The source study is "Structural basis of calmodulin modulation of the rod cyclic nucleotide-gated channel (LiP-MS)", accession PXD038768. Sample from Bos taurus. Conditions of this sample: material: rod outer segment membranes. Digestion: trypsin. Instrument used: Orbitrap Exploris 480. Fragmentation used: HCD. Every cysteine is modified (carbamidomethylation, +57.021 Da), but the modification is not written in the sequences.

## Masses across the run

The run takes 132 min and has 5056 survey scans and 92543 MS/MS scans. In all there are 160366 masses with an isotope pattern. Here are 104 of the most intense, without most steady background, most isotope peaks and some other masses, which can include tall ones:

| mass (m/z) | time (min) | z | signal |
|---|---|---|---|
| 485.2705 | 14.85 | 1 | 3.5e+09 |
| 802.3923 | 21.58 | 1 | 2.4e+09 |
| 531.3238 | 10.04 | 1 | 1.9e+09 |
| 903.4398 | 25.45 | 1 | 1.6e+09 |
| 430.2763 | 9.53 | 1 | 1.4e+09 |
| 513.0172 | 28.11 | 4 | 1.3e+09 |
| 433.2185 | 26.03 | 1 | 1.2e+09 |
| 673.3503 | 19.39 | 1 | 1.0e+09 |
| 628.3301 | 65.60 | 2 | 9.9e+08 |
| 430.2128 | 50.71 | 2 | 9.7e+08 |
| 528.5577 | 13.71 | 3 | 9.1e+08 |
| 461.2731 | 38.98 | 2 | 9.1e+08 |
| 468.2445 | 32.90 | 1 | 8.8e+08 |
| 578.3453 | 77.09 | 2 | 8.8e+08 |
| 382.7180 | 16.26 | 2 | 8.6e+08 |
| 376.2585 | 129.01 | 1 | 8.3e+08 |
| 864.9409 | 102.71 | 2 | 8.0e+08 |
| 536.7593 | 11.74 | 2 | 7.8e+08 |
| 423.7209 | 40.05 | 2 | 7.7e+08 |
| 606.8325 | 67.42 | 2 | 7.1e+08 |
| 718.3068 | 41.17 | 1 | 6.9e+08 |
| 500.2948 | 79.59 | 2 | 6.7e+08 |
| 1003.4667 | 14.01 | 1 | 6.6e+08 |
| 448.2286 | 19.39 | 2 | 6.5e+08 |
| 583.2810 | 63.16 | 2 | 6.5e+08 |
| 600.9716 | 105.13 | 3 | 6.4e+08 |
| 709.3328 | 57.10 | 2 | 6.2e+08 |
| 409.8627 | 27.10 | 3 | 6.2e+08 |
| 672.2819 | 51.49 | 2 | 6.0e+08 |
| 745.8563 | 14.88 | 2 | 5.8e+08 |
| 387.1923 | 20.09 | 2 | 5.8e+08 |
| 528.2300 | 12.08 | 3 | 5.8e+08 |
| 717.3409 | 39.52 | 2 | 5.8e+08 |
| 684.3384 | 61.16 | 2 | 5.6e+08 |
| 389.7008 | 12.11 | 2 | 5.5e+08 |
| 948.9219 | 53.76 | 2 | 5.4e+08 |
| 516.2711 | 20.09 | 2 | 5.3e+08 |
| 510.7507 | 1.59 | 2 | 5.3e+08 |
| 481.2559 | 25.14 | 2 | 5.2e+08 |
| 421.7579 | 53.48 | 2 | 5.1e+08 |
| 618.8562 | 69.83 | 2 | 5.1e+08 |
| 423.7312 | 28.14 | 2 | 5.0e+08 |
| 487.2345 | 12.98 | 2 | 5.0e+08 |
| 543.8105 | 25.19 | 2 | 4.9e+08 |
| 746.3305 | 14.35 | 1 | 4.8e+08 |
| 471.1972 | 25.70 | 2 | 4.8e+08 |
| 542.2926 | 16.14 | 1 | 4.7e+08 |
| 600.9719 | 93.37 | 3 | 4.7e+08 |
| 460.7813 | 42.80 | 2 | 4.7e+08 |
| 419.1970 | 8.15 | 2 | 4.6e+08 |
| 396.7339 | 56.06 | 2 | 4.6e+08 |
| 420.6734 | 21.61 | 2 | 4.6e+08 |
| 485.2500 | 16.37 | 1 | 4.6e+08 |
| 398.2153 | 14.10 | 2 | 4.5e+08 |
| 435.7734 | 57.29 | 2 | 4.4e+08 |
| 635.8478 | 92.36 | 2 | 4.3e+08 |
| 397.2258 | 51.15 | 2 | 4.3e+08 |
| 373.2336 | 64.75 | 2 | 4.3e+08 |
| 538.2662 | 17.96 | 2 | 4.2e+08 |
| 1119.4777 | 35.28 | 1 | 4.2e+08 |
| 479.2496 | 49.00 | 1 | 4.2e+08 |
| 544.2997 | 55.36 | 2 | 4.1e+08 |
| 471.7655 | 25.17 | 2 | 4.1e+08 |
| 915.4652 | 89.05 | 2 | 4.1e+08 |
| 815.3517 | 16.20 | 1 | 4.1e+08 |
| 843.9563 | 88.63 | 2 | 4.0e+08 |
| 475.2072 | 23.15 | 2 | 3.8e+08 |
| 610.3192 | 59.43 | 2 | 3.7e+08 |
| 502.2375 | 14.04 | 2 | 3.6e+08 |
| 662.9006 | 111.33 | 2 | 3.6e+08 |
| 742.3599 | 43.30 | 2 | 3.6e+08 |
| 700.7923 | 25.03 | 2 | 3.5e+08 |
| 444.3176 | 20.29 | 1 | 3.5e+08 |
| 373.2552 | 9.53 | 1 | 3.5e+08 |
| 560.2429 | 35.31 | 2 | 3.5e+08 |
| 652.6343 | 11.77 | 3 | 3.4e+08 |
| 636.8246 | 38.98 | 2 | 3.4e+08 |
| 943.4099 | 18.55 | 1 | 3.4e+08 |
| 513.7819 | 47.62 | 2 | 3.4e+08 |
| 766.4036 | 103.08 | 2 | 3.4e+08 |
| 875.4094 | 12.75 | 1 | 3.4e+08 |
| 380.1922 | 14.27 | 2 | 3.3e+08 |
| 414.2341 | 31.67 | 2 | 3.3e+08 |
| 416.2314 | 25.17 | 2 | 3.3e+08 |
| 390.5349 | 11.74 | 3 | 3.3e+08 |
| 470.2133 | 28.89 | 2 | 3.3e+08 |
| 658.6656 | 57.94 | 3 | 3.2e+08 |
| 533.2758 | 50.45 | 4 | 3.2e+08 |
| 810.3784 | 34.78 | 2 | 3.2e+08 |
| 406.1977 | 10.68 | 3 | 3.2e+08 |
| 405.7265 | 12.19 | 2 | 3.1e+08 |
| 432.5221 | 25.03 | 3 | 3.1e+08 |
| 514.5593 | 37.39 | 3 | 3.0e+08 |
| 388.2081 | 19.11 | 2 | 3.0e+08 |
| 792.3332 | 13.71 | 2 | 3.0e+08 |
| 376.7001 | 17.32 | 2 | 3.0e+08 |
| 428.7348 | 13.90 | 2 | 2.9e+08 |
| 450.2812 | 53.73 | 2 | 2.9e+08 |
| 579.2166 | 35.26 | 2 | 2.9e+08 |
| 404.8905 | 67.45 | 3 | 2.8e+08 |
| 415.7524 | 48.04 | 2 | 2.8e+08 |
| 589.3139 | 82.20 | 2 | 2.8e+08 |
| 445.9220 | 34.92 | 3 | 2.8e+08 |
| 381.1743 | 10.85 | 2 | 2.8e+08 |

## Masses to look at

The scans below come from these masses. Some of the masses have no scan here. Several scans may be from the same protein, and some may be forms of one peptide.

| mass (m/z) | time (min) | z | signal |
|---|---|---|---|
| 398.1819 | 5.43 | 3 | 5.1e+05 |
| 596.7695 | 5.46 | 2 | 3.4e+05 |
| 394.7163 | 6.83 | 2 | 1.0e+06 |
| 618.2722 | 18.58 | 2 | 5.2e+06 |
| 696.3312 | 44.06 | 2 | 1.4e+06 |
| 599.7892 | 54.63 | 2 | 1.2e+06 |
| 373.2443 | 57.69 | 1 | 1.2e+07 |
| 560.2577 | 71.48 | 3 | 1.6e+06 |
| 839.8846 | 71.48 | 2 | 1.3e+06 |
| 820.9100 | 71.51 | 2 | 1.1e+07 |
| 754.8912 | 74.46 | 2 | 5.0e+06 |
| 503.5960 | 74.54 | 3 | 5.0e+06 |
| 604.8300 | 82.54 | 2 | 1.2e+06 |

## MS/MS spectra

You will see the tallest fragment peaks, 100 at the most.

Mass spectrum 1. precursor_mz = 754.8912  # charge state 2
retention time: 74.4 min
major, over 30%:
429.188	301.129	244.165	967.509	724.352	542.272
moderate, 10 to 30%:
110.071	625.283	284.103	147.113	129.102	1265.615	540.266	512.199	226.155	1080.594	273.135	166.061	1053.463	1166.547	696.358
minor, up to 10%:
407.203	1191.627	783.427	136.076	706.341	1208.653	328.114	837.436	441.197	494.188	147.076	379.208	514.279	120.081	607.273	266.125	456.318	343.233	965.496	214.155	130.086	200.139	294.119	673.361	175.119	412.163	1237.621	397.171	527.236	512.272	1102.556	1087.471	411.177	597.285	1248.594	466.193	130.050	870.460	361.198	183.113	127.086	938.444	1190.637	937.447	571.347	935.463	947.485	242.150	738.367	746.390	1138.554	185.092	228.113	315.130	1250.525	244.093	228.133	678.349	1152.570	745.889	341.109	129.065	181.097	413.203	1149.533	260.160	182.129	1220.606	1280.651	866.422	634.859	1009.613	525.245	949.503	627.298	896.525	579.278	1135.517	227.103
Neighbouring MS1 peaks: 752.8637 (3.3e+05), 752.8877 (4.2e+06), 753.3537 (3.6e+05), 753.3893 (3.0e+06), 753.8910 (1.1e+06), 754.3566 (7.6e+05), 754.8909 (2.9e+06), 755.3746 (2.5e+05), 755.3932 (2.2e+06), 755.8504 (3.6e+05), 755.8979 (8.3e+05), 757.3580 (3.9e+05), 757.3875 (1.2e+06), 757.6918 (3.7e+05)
Labelled peaks:
147.113 → y1
244.165 → y2
343.233 → y3
456.318 → y4
571.347 → y5
783.427 → y7
870.460 → y8
967.509 → y9
1080.594 → y10
1208.653 → y11
673.361 → y12++
301.129 → b2
429.188 → b3
542.272 → b4
938.444 → b8
1053.463 → b9
527.236 → b9++
1166.547 → b10
1265.615 → b11
129.102 → y1-H2O
130.086 → y1-NH3
226.155 → y2-H2O
949.503 → y9-H2O
1190.637 → y11-H2O
1191.627 → y11-NH3
411.177 → b3-H2O
412.163 → b3-NH3
525.245 → b4-NH3
1248.594 → b11-NH3
273.135 → a2
514.279 → a4
1138.554 → a10
1237.621 → a11
745.889 → precursor-H2O++
185.092 → int PS
214.155 → int QI-CO
242.150 → int QI
266.125 → int HQ
328.114 → int PDD
379.208 → int HQI
397.171 → int PSPD
441.197 → int PDDL
512.199 → int PSPDD
540.266 → int PDDLV
625.283 → int PSPDDL
110.071 → imm. H
136.076 → imm. Y
746.390 → precursor-H2O++ isotope
Best hit: YHQIPSPDDLVPK
ID confidence: 99%
Source protein: Plasma membrane calcium-transporting ATPase 4 (ATP2B4, D3K0R6)

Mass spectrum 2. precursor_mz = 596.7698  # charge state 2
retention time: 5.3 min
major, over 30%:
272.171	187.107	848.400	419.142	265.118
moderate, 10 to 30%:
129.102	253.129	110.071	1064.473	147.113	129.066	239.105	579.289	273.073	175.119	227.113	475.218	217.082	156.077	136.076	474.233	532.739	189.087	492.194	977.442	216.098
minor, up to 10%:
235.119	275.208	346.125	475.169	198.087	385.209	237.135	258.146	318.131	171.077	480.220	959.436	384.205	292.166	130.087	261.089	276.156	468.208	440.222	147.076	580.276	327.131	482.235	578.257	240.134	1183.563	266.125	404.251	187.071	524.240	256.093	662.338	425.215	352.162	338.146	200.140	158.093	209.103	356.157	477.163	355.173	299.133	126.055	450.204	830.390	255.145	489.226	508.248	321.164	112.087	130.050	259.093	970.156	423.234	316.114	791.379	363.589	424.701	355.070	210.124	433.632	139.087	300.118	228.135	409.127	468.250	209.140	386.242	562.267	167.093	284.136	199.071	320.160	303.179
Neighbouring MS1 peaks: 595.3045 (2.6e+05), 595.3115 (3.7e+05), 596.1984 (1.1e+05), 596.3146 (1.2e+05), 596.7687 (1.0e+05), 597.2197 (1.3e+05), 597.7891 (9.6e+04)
Labelled peaks:
147.113 → y1
275.208 → y2
404.251 → y3
662.338 → y5
791.379 → y6
848.400 → y7
424.701 → y7++
977.442 → y8
489.226 → y8++
1064.473 → y9
532.739 → y9++
129.066 → b2
216.098 → b3
129.102 → y1-H2O
130.087 → y1-NH3
386.242 → y3-H2O
830.390 → y7-H2O
959.436 → y8-H2O
480.220 → y8-H2O++
198.087 → b3-H2O
327.131 → b4-H2O
316.114 → int EGE
Best hit: GASEGEEEEKK
ID confidence: 99%
Source protein: Plasma membrane calcium-transporting ATPase 4 (ATP2B4, D3K0R6)

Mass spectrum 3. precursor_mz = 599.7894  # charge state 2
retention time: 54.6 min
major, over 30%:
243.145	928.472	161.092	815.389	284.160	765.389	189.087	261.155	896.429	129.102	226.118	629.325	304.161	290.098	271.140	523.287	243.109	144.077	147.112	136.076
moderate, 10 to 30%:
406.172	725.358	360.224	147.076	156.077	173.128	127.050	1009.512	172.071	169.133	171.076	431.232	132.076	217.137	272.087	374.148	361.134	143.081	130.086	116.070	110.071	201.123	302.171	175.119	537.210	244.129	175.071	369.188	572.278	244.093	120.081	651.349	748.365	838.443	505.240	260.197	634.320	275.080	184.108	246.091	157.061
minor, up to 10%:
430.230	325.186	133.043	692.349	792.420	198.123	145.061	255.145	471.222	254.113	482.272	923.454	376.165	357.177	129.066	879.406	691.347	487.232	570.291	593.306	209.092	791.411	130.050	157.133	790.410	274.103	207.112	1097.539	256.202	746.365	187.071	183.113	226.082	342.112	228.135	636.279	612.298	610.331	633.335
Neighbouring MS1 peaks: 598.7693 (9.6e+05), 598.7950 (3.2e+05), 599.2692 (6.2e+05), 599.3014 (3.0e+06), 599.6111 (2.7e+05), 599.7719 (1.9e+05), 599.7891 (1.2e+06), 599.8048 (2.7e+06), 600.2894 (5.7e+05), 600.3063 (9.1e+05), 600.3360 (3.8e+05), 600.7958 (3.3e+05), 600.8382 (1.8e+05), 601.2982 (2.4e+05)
Labelled peaks:
156.077 → y1
255.145 → y2
369.188 → y3
482.272 → y4
610.331 → y5
725.358 → y6
838.443 → y7
175.071 → b2
290.098 → b3
361.134 → b4
593.306 → y5-NH3
157.061 → b2-H2O
272.087 → b3-H2O
147.076 → a2
110.071 → imm. H
Best hit: SSDAIDQINVH
ID confidence: 90%
Source protein: Plasma membrane calcium-transporting ATPase 4 (ATP2B4, D3K0R6)

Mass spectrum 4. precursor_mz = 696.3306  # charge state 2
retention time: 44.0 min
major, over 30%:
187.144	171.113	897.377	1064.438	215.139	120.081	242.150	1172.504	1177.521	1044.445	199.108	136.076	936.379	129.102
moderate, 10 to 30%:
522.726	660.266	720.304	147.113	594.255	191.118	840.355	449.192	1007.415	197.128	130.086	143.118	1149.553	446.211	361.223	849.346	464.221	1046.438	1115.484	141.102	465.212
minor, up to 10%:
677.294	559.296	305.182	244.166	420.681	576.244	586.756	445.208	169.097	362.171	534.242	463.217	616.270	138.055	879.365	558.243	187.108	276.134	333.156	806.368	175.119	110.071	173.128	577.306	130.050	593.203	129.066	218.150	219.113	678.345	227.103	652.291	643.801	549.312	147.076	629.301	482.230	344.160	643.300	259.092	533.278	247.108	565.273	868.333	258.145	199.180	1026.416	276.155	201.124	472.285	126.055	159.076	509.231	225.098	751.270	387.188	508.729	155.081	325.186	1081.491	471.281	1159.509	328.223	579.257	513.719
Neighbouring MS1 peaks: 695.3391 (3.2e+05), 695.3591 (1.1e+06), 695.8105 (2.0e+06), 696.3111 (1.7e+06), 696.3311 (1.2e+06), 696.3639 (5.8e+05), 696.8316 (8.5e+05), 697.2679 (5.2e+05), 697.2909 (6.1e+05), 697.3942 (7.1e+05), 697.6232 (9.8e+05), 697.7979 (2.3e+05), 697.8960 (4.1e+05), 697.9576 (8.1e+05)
Labelled peaks:
147.113 → y1
276.155 → y2
534.242 → y4
720.304 → y6
849.346 → y7
936.379 → y8
1007.415 → y9
1064.438 → y10
1177.521 → y11
215.139 → b2
328.223 → b3
129.102 → y1-H2O
130.086 → y1-NH3
258.145 → y2-H2O
387.188 → y3-H2O
1159.509 → y11-H2O
197.128 → b2-H2O
187.144 → a2
242.150 → int LGA
Best hit: TLLGASEGEEEEK
ID confidence: 99%
Source protein: Plasma membrane calcium-transporting ATPase 4 (ATP2B4, D3K0R6)

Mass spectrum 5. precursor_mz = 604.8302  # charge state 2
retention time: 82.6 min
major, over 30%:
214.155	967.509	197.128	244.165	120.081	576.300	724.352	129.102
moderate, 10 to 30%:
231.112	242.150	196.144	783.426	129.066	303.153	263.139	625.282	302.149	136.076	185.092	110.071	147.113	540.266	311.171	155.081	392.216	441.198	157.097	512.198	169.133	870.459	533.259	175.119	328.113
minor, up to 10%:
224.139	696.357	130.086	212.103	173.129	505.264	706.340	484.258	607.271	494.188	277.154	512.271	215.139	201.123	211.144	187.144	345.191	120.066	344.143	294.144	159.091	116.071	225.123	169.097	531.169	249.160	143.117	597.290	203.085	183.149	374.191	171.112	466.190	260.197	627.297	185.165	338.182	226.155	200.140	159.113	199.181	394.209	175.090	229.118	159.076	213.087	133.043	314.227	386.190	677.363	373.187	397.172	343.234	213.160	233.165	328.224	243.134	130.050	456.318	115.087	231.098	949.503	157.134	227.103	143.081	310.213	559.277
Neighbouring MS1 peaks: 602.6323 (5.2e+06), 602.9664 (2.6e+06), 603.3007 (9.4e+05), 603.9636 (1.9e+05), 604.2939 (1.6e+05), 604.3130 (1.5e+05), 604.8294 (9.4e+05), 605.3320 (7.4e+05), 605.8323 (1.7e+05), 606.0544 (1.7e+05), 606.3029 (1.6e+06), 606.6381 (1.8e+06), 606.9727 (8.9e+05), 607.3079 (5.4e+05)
Compared with scan 1, the neutral mass is about 300.12 Da lighter. Shared peaks include scan 1's y1, y2, y3, y4, y7, y8 and y9. Moved by the same mass: scan 1's b4 to 242.150 (b2 here).
Labelled peaks:
147.113 → y1
244.165 → y2
343.234 → y3
456.318 → y4
783.426 → y7
392.216 → y7++
870.459 → y8
967.509 → y9
484.258 → y9++
242.150 → b2
129.102 → y1-H2O
130.086 → y1-NH3
226.155 → y2-H2O
949.503 → y9-H2O
224.139 → b2-H2O
225.123 → b2-NH3
214.155 → a2
310.213 → int LVP
328.113 → int PDD
344.143 → int DDL
397.172 → int PSPD
441.198 → int PDDL
512.198 → int PSPDD
540.266 → int PDDLV
625.282 → int PSPDDL
Best hit: QIPSPDDLVPK
ID confidence: 99%
Source protein: Plasma membrane calcium-transporting ATPase 4 (ATP2B4, D3K0R6)

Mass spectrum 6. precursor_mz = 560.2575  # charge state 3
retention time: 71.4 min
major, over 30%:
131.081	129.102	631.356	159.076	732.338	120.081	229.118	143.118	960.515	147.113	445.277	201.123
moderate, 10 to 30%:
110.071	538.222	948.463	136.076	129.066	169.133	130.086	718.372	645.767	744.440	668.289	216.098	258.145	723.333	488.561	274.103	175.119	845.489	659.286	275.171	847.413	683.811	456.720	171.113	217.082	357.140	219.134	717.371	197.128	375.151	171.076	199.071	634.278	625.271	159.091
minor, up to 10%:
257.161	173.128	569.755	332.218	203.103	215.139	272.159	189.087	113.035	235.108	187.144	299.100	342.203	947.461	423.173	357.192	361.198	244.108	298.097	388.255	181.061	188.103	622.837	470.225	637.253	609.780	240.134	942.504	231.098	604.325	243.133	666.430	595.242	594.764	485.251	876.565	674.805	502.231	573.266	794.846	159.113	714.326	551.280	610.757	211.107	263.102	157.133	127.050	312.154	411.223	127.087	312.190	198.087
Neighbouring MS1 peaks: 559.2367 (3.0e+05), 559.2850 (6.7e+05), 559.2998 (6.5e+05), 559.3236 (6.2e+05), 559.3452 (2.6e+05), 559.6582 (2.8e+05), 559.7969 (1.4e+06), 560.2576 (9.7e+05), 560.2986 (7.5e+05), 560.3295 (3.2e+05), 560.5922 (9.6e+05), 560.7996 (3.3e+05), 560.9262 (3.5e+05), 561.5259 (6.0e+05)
Labelled peaks:
147.113 → y1
569.755 → y11++
634.278 → y12++
683.811 → y13++
732.338 → y14++
488.561 → y14+++
216.098 → b2
129.102 → y1-H2O
130.086 → y1-NH3
258.145 → y2-H2O
595.242 → y5-H2O
625.271 → y12-H2O++
674.805 → y13-H2O++
723.333 → y14-H2O++
198.087 → b2-H2O
199.071 → b2-NH3
188.103 → a2
Best hit: TNPVEGLSGNPADLEK and a calcium ion in place of two protons (+37.947 Da), position not fixed by the fragments
ID confidence: 40%
Source protein: Plasma membrane calcium-transporting ATPase 4 (ATP2B4, D3K0R6), if the peptide is right

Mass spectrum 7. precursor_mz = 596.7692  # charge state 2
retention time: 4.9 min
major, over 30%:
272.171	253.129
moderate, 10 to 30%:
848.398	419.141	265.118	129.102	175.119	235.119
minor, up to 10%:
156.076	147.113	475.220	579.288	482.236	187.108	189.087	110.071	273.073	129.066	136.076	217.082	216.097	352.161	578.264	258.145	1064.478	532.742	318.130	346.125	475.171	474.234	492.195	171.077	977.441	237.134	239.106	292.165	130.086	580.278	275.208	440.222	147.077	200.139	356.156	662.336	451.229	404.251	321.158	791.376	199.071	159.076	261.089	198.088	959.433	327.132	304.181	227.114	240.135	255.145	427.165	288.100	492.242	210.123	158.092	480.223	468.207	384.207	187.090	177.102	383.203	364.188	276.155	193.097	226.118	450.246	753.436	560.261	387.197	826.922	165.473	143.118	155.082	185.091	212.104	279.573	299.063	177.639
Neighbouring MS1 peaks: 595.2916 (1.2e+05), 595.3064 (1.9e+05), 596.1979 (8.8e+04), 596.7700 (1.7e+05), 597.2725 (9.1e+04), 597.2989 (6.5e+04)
The same precursor as scan 2 and at about the same time. Shared peaks include scan 2's y2, y3, y5, y6, y7, y8, y9 and y9++.
Labelled peaks:
147.113 → y1
275.208 → y2
404.251 → y3
662.336 → y5
791.376 → y6
848.398 → y7
977.441 → y8
1064.478 → y9
532.742 → y9++
129.066 → b2
216.097 → b3
129.102 → y1-H2O
130.086 → y1-NH3
959.433 → y8-H2O
480.223 → y8-H2O++
198.088 → b3-H2O
327.132 → b4-H2O
Best hit: GASEGEEEEKK
ID confidence: 99%
Source protein: Plasma membrane calcium-transporting ATPase 4 (ATP2B4, D3K0R6)

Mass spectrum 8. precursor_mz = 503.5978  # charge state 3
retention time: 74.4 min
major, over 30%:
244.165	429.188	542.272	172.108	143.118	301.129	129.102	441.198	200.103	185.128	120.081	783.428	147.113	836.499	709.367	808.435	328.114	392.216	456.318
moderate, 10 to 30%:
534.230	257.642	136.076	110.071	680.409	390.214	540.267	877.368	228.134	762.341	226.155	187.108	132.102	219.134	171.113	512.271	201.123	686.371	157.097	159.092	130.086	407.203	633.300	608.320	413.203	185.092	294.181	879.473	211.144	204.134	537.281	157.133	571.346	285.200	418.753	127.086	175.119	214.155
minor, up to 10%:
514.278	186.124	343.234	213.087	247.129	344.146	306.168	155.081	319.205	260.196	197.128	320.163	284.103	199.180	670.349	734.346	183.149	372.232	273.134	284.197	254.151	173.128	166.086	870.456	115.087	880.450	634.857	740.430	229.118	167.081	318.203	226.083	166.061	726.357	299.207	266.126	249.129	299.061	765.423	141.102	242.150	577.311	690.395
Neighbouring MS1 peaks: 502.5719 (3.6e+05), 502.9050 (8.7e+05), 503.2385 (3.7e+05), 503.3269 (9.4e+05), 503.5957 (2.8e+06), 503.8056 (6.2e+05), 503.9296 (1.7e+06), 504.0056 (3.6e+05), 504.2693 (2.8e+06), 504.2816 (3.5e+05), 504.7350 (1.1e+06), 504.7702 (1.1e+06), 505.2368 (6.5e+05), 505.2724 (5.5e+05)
Same neutral mass as scan 1, at another charge and at about the same time. Recurring here: that scan's b4, y1, y2, y3, y4, y5, y7 and y8.
Labelled peaks:
147.113 → y1
244.165 → y2
343.234 → y3
456.318 → y4
571.346 → y5
686.371 → y6
783.428 → y7
392.216 → y7++
870.456 → y8
301.129 → b2
429.188 → b3
542.272 → b4
320.163 → b5++
726.357 → b6
129.102 → y1-H2O
130.086 → y1-NH3
226.155 → y2-H2O
273.134 → a2
514.278 → a4
328.114 → int PDD
344.146 → int DDL
441.198 → int PDDL
540.267 → int PDDLV
110.071 → imm. H
136.076 → imm. Y
Best hit: YHQIPSPDDLVPK
ID confidence: 99%
Source protein: Plasma membrane calcium-transporting ATPase 4 (ATP2B4, D3K0R6)

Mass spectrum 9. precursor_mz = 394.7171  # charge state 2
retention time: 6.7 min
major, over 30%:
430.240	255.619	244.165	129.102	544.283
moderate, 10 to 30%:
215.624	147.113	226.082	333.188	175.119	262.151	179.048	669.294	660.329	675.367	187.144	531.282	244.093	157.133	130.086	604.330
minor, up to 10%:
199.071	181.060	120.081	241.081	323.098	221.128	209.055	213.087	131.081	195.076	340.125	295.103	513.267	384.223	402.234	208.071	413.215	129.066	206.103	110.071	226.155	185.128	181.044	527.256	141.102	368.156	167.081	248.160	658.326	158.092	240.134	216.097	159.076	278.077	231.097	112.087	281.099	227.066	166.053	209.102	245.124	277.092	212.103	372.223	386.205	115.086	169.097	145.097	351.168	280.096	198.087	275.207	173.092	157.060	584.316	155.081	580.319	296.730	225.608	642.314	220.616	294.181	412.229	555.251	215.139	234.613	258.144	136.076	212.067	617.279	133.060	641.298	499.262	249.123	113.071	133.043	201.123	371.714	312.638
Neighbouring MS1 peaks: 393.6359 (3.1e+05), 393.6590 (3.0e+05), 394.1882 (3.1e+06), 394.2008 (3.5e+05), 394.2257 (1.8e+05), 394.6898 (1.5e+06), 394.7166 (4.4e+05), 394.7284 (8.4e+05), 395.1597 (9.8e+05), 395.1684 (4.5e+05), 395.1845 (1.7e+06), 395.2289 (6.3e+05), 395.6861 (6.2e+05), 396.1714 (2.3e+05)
Labelled peaks:
147.113 → y1
531.282 → y5
660.329 → y6
258.144 → b2
386.205 → b3
642.314 → b6
129.102 → y1-H2O
130.086 → y1-NH3
240.134 → b2-H2O
Best hit: KEQAQGK
ID confidence: 85%
Source protein: Teneurin-3 (TENM3, A0A3Q1LVP8)

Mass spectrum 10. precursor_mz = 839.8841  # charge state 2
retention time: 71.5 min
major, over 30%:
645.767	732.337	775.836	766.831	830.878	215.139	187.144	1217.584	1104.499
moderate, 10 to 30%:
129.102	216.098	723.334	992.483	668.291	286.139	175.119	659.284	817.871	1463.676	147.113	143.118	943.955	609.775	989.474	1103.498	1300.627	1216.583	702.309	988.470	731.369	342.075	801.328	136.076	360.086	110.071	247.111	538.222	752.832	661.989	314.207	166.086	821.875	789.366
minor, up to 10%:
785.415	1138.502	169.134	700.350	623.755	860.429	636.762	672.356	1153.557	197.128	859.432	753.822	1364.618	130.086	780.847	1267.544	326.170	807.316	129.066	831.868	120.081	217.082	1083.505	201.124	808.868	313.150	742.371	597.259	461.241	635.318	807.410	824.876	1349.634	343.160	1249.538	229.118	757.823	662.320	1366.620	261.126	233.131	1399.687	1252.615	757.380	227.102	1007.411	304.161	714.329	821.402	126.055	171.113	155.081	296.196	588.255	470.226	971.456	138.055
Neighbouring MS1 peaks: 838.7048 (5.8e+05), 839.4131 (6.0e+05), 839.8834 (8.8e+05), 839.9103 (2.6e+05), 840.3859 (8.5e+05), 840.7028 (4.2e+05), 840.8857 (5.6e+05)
Labelled peaks:
147.113 → y1
672.356 → y6
1267.544 → y12
1366.620 → y13
1463.676 → y14
732.337 → y14++
789.366 → y15++
216.098 → b2
313.150 → b3
1007.411 → b10
129.102 → y1-H2O
130.086 → y1-NH3
1249.538 → y12-H2O
723.334 → y14-H2O++
780.847 → y15-NH3++
830.878 → precursor-H2O++
Best hit: TNPVEGLSGNPADLEK and a calcium ion in place of two protons (+37.947 Da), position not fixed by the fragments
ID confidence: 40%
Source protein: Plasma membrane calcium-transporting ATPase 4 (ATP2B4, D3K0R6), if the peptide is right

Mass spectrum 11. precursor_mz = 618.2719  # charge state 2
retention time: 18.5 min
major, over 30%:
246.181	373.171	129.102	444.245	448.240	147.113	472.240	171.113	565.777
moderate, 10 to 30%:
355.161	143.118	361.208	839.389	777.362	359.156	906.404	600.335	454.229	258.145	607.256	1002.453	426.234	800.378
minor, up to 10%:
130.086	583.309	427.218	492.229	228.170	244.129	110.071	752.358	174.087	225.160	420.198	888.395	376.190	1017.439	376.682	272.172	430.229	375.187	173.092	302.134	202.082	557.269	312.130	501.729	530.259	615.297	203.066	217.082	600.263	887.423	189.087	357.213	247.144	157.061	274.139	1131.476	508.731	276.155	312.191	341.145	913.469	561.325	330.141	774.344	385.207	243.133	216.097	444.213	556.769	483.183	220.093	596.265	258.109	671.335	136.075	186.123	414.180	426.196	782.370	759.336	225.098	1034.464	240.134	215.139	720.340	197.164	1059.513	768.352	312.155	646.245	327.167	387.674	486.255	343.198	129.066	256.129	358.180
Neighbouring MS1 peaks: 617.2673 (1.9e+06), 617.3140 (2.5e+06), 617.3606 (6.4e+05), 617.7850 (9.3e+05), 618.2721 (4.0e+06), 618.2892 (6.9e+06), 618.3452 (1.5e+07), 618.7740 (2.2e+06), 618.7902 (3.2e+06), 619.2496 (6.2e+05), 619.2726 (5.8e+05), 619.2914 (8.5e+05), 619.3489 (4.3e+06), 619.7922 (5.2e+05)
Labelled peaks:
147.113 → y1
276.155 → y2
492.229 → y4
607.256 → y5
720.340 → y6
777.362 → y7
906.404 → y8
1034.464 → y9
202.082 → b2
330.141 → b3
129.102 → y1-H2O
130.086 → y1-NH3
258.145 → y2-H2O
888.395 → y8-H2O
1017.439 → y9-NH3
508.731 → y9-H2O++
312.130 → b3-H2O
174.087 → a2
Best hit: NSQEGIDSEEK
ID confidence: 99%
Source protein: Plasma membrane calcium-transporting ATPase 4 (ATP2B4, D3K0R6)

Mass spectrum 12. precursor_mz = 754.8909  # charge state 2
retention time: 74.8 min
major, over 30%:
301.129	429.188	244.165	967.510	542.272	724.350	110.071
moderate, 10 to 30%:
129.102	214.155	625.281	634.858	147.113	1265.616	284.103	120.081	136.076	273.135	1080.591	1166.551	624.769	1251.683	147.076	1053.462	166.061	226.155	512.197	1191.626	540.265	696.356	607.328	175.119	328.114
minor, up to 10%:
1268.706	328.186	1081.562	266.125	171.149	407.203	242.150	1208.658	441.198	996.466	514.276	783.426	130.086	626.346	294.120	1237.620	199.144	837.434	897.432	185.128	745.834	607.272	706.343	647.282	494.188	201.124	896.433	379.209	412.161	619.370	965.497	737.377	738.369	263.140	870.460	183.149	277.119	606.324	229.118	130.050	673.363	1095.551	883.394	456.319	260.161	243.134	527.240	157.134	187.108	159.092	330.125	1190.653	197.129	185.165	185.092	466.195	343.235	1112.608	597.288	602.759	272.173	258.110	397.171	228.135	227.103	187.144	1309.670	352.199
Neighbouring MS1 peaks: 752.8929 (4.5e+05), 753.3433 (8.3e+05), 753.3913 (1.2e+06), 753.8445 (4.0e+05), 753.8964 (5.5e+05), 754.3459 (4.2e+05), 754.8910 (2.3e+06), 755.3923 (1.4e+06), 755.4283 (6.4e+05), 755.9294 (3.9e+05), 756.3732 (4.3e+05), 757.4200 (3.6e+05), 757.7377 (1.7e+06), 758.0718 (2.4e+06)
The same precursor as scan 1 and at about the same time. Shared peaks include scan 1's y3, y4, y7, y8, y9, y10, y11 and y12++.
Labelled peaks:
147.113 → y1
244.165 → y2
343.235 → y3
456.319 → y4
783.426 → y7
870.460 → y8
967.510 → y9
1080.591 → y10
1208.658 → y11
673.363 → y12++
301.129 → b2
429.188 → b3
542.272 → b4
1053.462 → b9
527.240 → b9++
1166.551 → b10
1265.616 → b11
129.102 → y1-H2O
130.086 → y1-NH3
226.155 → y2-H2O
1190.653 → y11-H2O
1191.626 → y11-NH3
412.161 → b3-NH3
273.135 → a2
514.276 → a4
1237.620 → a11
185.092 → int PS
197.129 → int VP
201.124 → int DL-CO
214.155 → int QI-CO
229.118 → int DL
242.150 → int QI
266.125 → int HQ
328.114 → int PDD
328.186 → int DLV
379.209 → int HQI
397.171 → int PSPD
441.198 → int PDDL
512.197 → int PSPDD
540.265 → int PDDLV
625.281 → int PSPDDL
110.071 → imm. H
136.076 → imm. Y
Best hit: YHQIPSPDDLVPK
ID confidence: 99%
Source protein: Plasma membrane calcium-transporting ATPase 4 (ATP2B4, D3K0R6)

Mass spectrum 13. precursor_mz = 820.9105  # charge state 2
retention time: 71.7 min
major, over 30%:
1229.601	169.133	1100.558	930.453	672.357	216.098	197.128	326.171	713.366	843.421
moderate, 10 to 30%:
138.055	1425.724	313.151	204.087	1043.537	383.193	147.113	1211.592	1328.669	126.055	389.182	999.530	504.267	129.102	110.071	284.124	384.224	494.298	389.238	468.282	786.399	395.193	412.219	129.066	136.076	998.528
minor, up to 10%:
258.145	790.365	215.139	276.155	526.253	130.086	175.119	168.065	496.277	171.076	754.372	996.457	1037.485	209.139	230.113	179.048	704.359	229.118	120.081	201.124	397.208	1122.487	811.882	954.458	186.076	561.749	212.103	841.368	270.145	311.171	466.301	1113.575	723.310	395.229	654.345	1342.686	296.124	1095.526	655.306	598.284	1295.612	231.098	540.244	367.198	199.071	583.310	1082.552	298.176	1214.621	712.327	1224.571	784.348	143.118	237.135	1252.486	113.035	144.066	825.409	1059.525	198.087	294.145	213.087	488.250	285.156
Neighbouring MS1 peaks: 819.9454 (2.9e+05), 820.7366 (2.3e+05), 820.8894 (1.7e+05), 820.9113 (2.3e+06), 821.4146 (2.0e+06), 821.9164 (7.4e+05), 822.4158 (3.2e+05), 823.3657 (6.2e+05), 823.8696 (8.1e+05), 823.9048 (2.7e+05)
Labelled peaks:
147.113 → y1
276.155 → y2
389.238 → y3
504.267 → y4
672.357 → y6
786.399 → y7
843.421 → y8
930.453 → y9
1043.537 → y10
1100.558 → y11
1229.601 → y12
1328.669 → y13
1425.724 → y14
713.366 → y14++
216.098 → b2
313.151 → b3
412.219 → b4
598.284 → b6
129.102 → y1-H2O
130.086 → y1-NH3
258.145 → y2-H2O
654.345 → y6-H2O
825.409 → y8-H2O
1082.552 → y11-H2O
1211.592 → y12-H2O
704.359 → y14-H2O++
198.087 → b2-H2O
199.071 → b2-NH3
296.124 → b3-NH3
395.193 → b4-NH3
285.156 → a3
384.224 → a4
169.133 → int PV-CO
197.128 → int PV
201.124 → int LS
212.103 → int NP
229.118 → int VE
284.124 → int PAD
311.171 → int NPV
326.171 → int PVE
383.193 → int PVEG
397.208 → int PADL
496.277 → int PVEGL
526.253 → int PADLE
583.310 → int PVEGLS
Best hit: TNPVEGLSGNPADLEK
ID confidence: 99%
Source protein: Plasma membrane calcium-transporting ATPase 4 (ATP2B4, D3K0R6)

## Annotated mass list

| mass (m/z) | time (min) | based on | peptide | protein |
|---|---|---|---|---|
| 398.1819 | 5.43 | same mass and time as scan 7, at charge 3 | GASEGEEEEKK | ATP2B4 |
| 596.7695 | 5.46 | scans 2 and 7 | GASEGEEEEKK | ATP2B4 |
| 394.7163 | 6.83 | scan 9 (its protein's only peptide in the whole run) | KEQAQGK | TENM3 (rests on one peptide) |
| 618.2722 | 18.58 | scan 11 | NSQEGIDSEEK | ATP2B4 |
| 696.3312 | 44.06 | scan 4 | TLLGASEGEEEEK | ATP2B4 |
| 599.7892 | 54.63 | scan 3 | SSDAIDQINVH | ATP2B4 |
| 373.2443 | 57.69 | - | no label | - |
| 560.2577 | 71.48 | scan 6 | TNPVEGLSGNPADLEK, carrying a calcium ion in place of two protons (+37.947 Da) at an undetermined site (only a guess) | ATP2B4, if the peptide is right |
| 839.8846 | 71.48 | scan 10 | TNPVEGLSGNPADLEK, carrying a calcium ion in place of two protons (+37.947 Da) at an undetermined site (only a guess) | ATP2B4, if the peptide is right |
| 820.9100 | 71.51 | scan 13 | TNPVEGLSGNPADLEK | ATP2B4 |
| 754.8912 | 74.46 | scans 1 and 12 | YHQIPSPDDLVPK | ATP2B4 |
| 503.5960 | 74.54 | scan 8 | YHQIPSPDDLVPK | ATP2B4 |
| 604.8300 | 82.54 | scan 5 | QIPSPDDLVPK | ATP2B4 |

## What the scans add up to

- Scans 1, 2, 3, 4, 5, 7, 8, 11, 12 and 13: 7 peptides of Plasma membrane calcium-transporting ATPase 4 (ATP2B4, D3K0R6). These scans cover residues 37-47, 60-75, 285-298, 327-337 and 487-499 of its 1207 residues. Scans 6 and 10 may belong here too.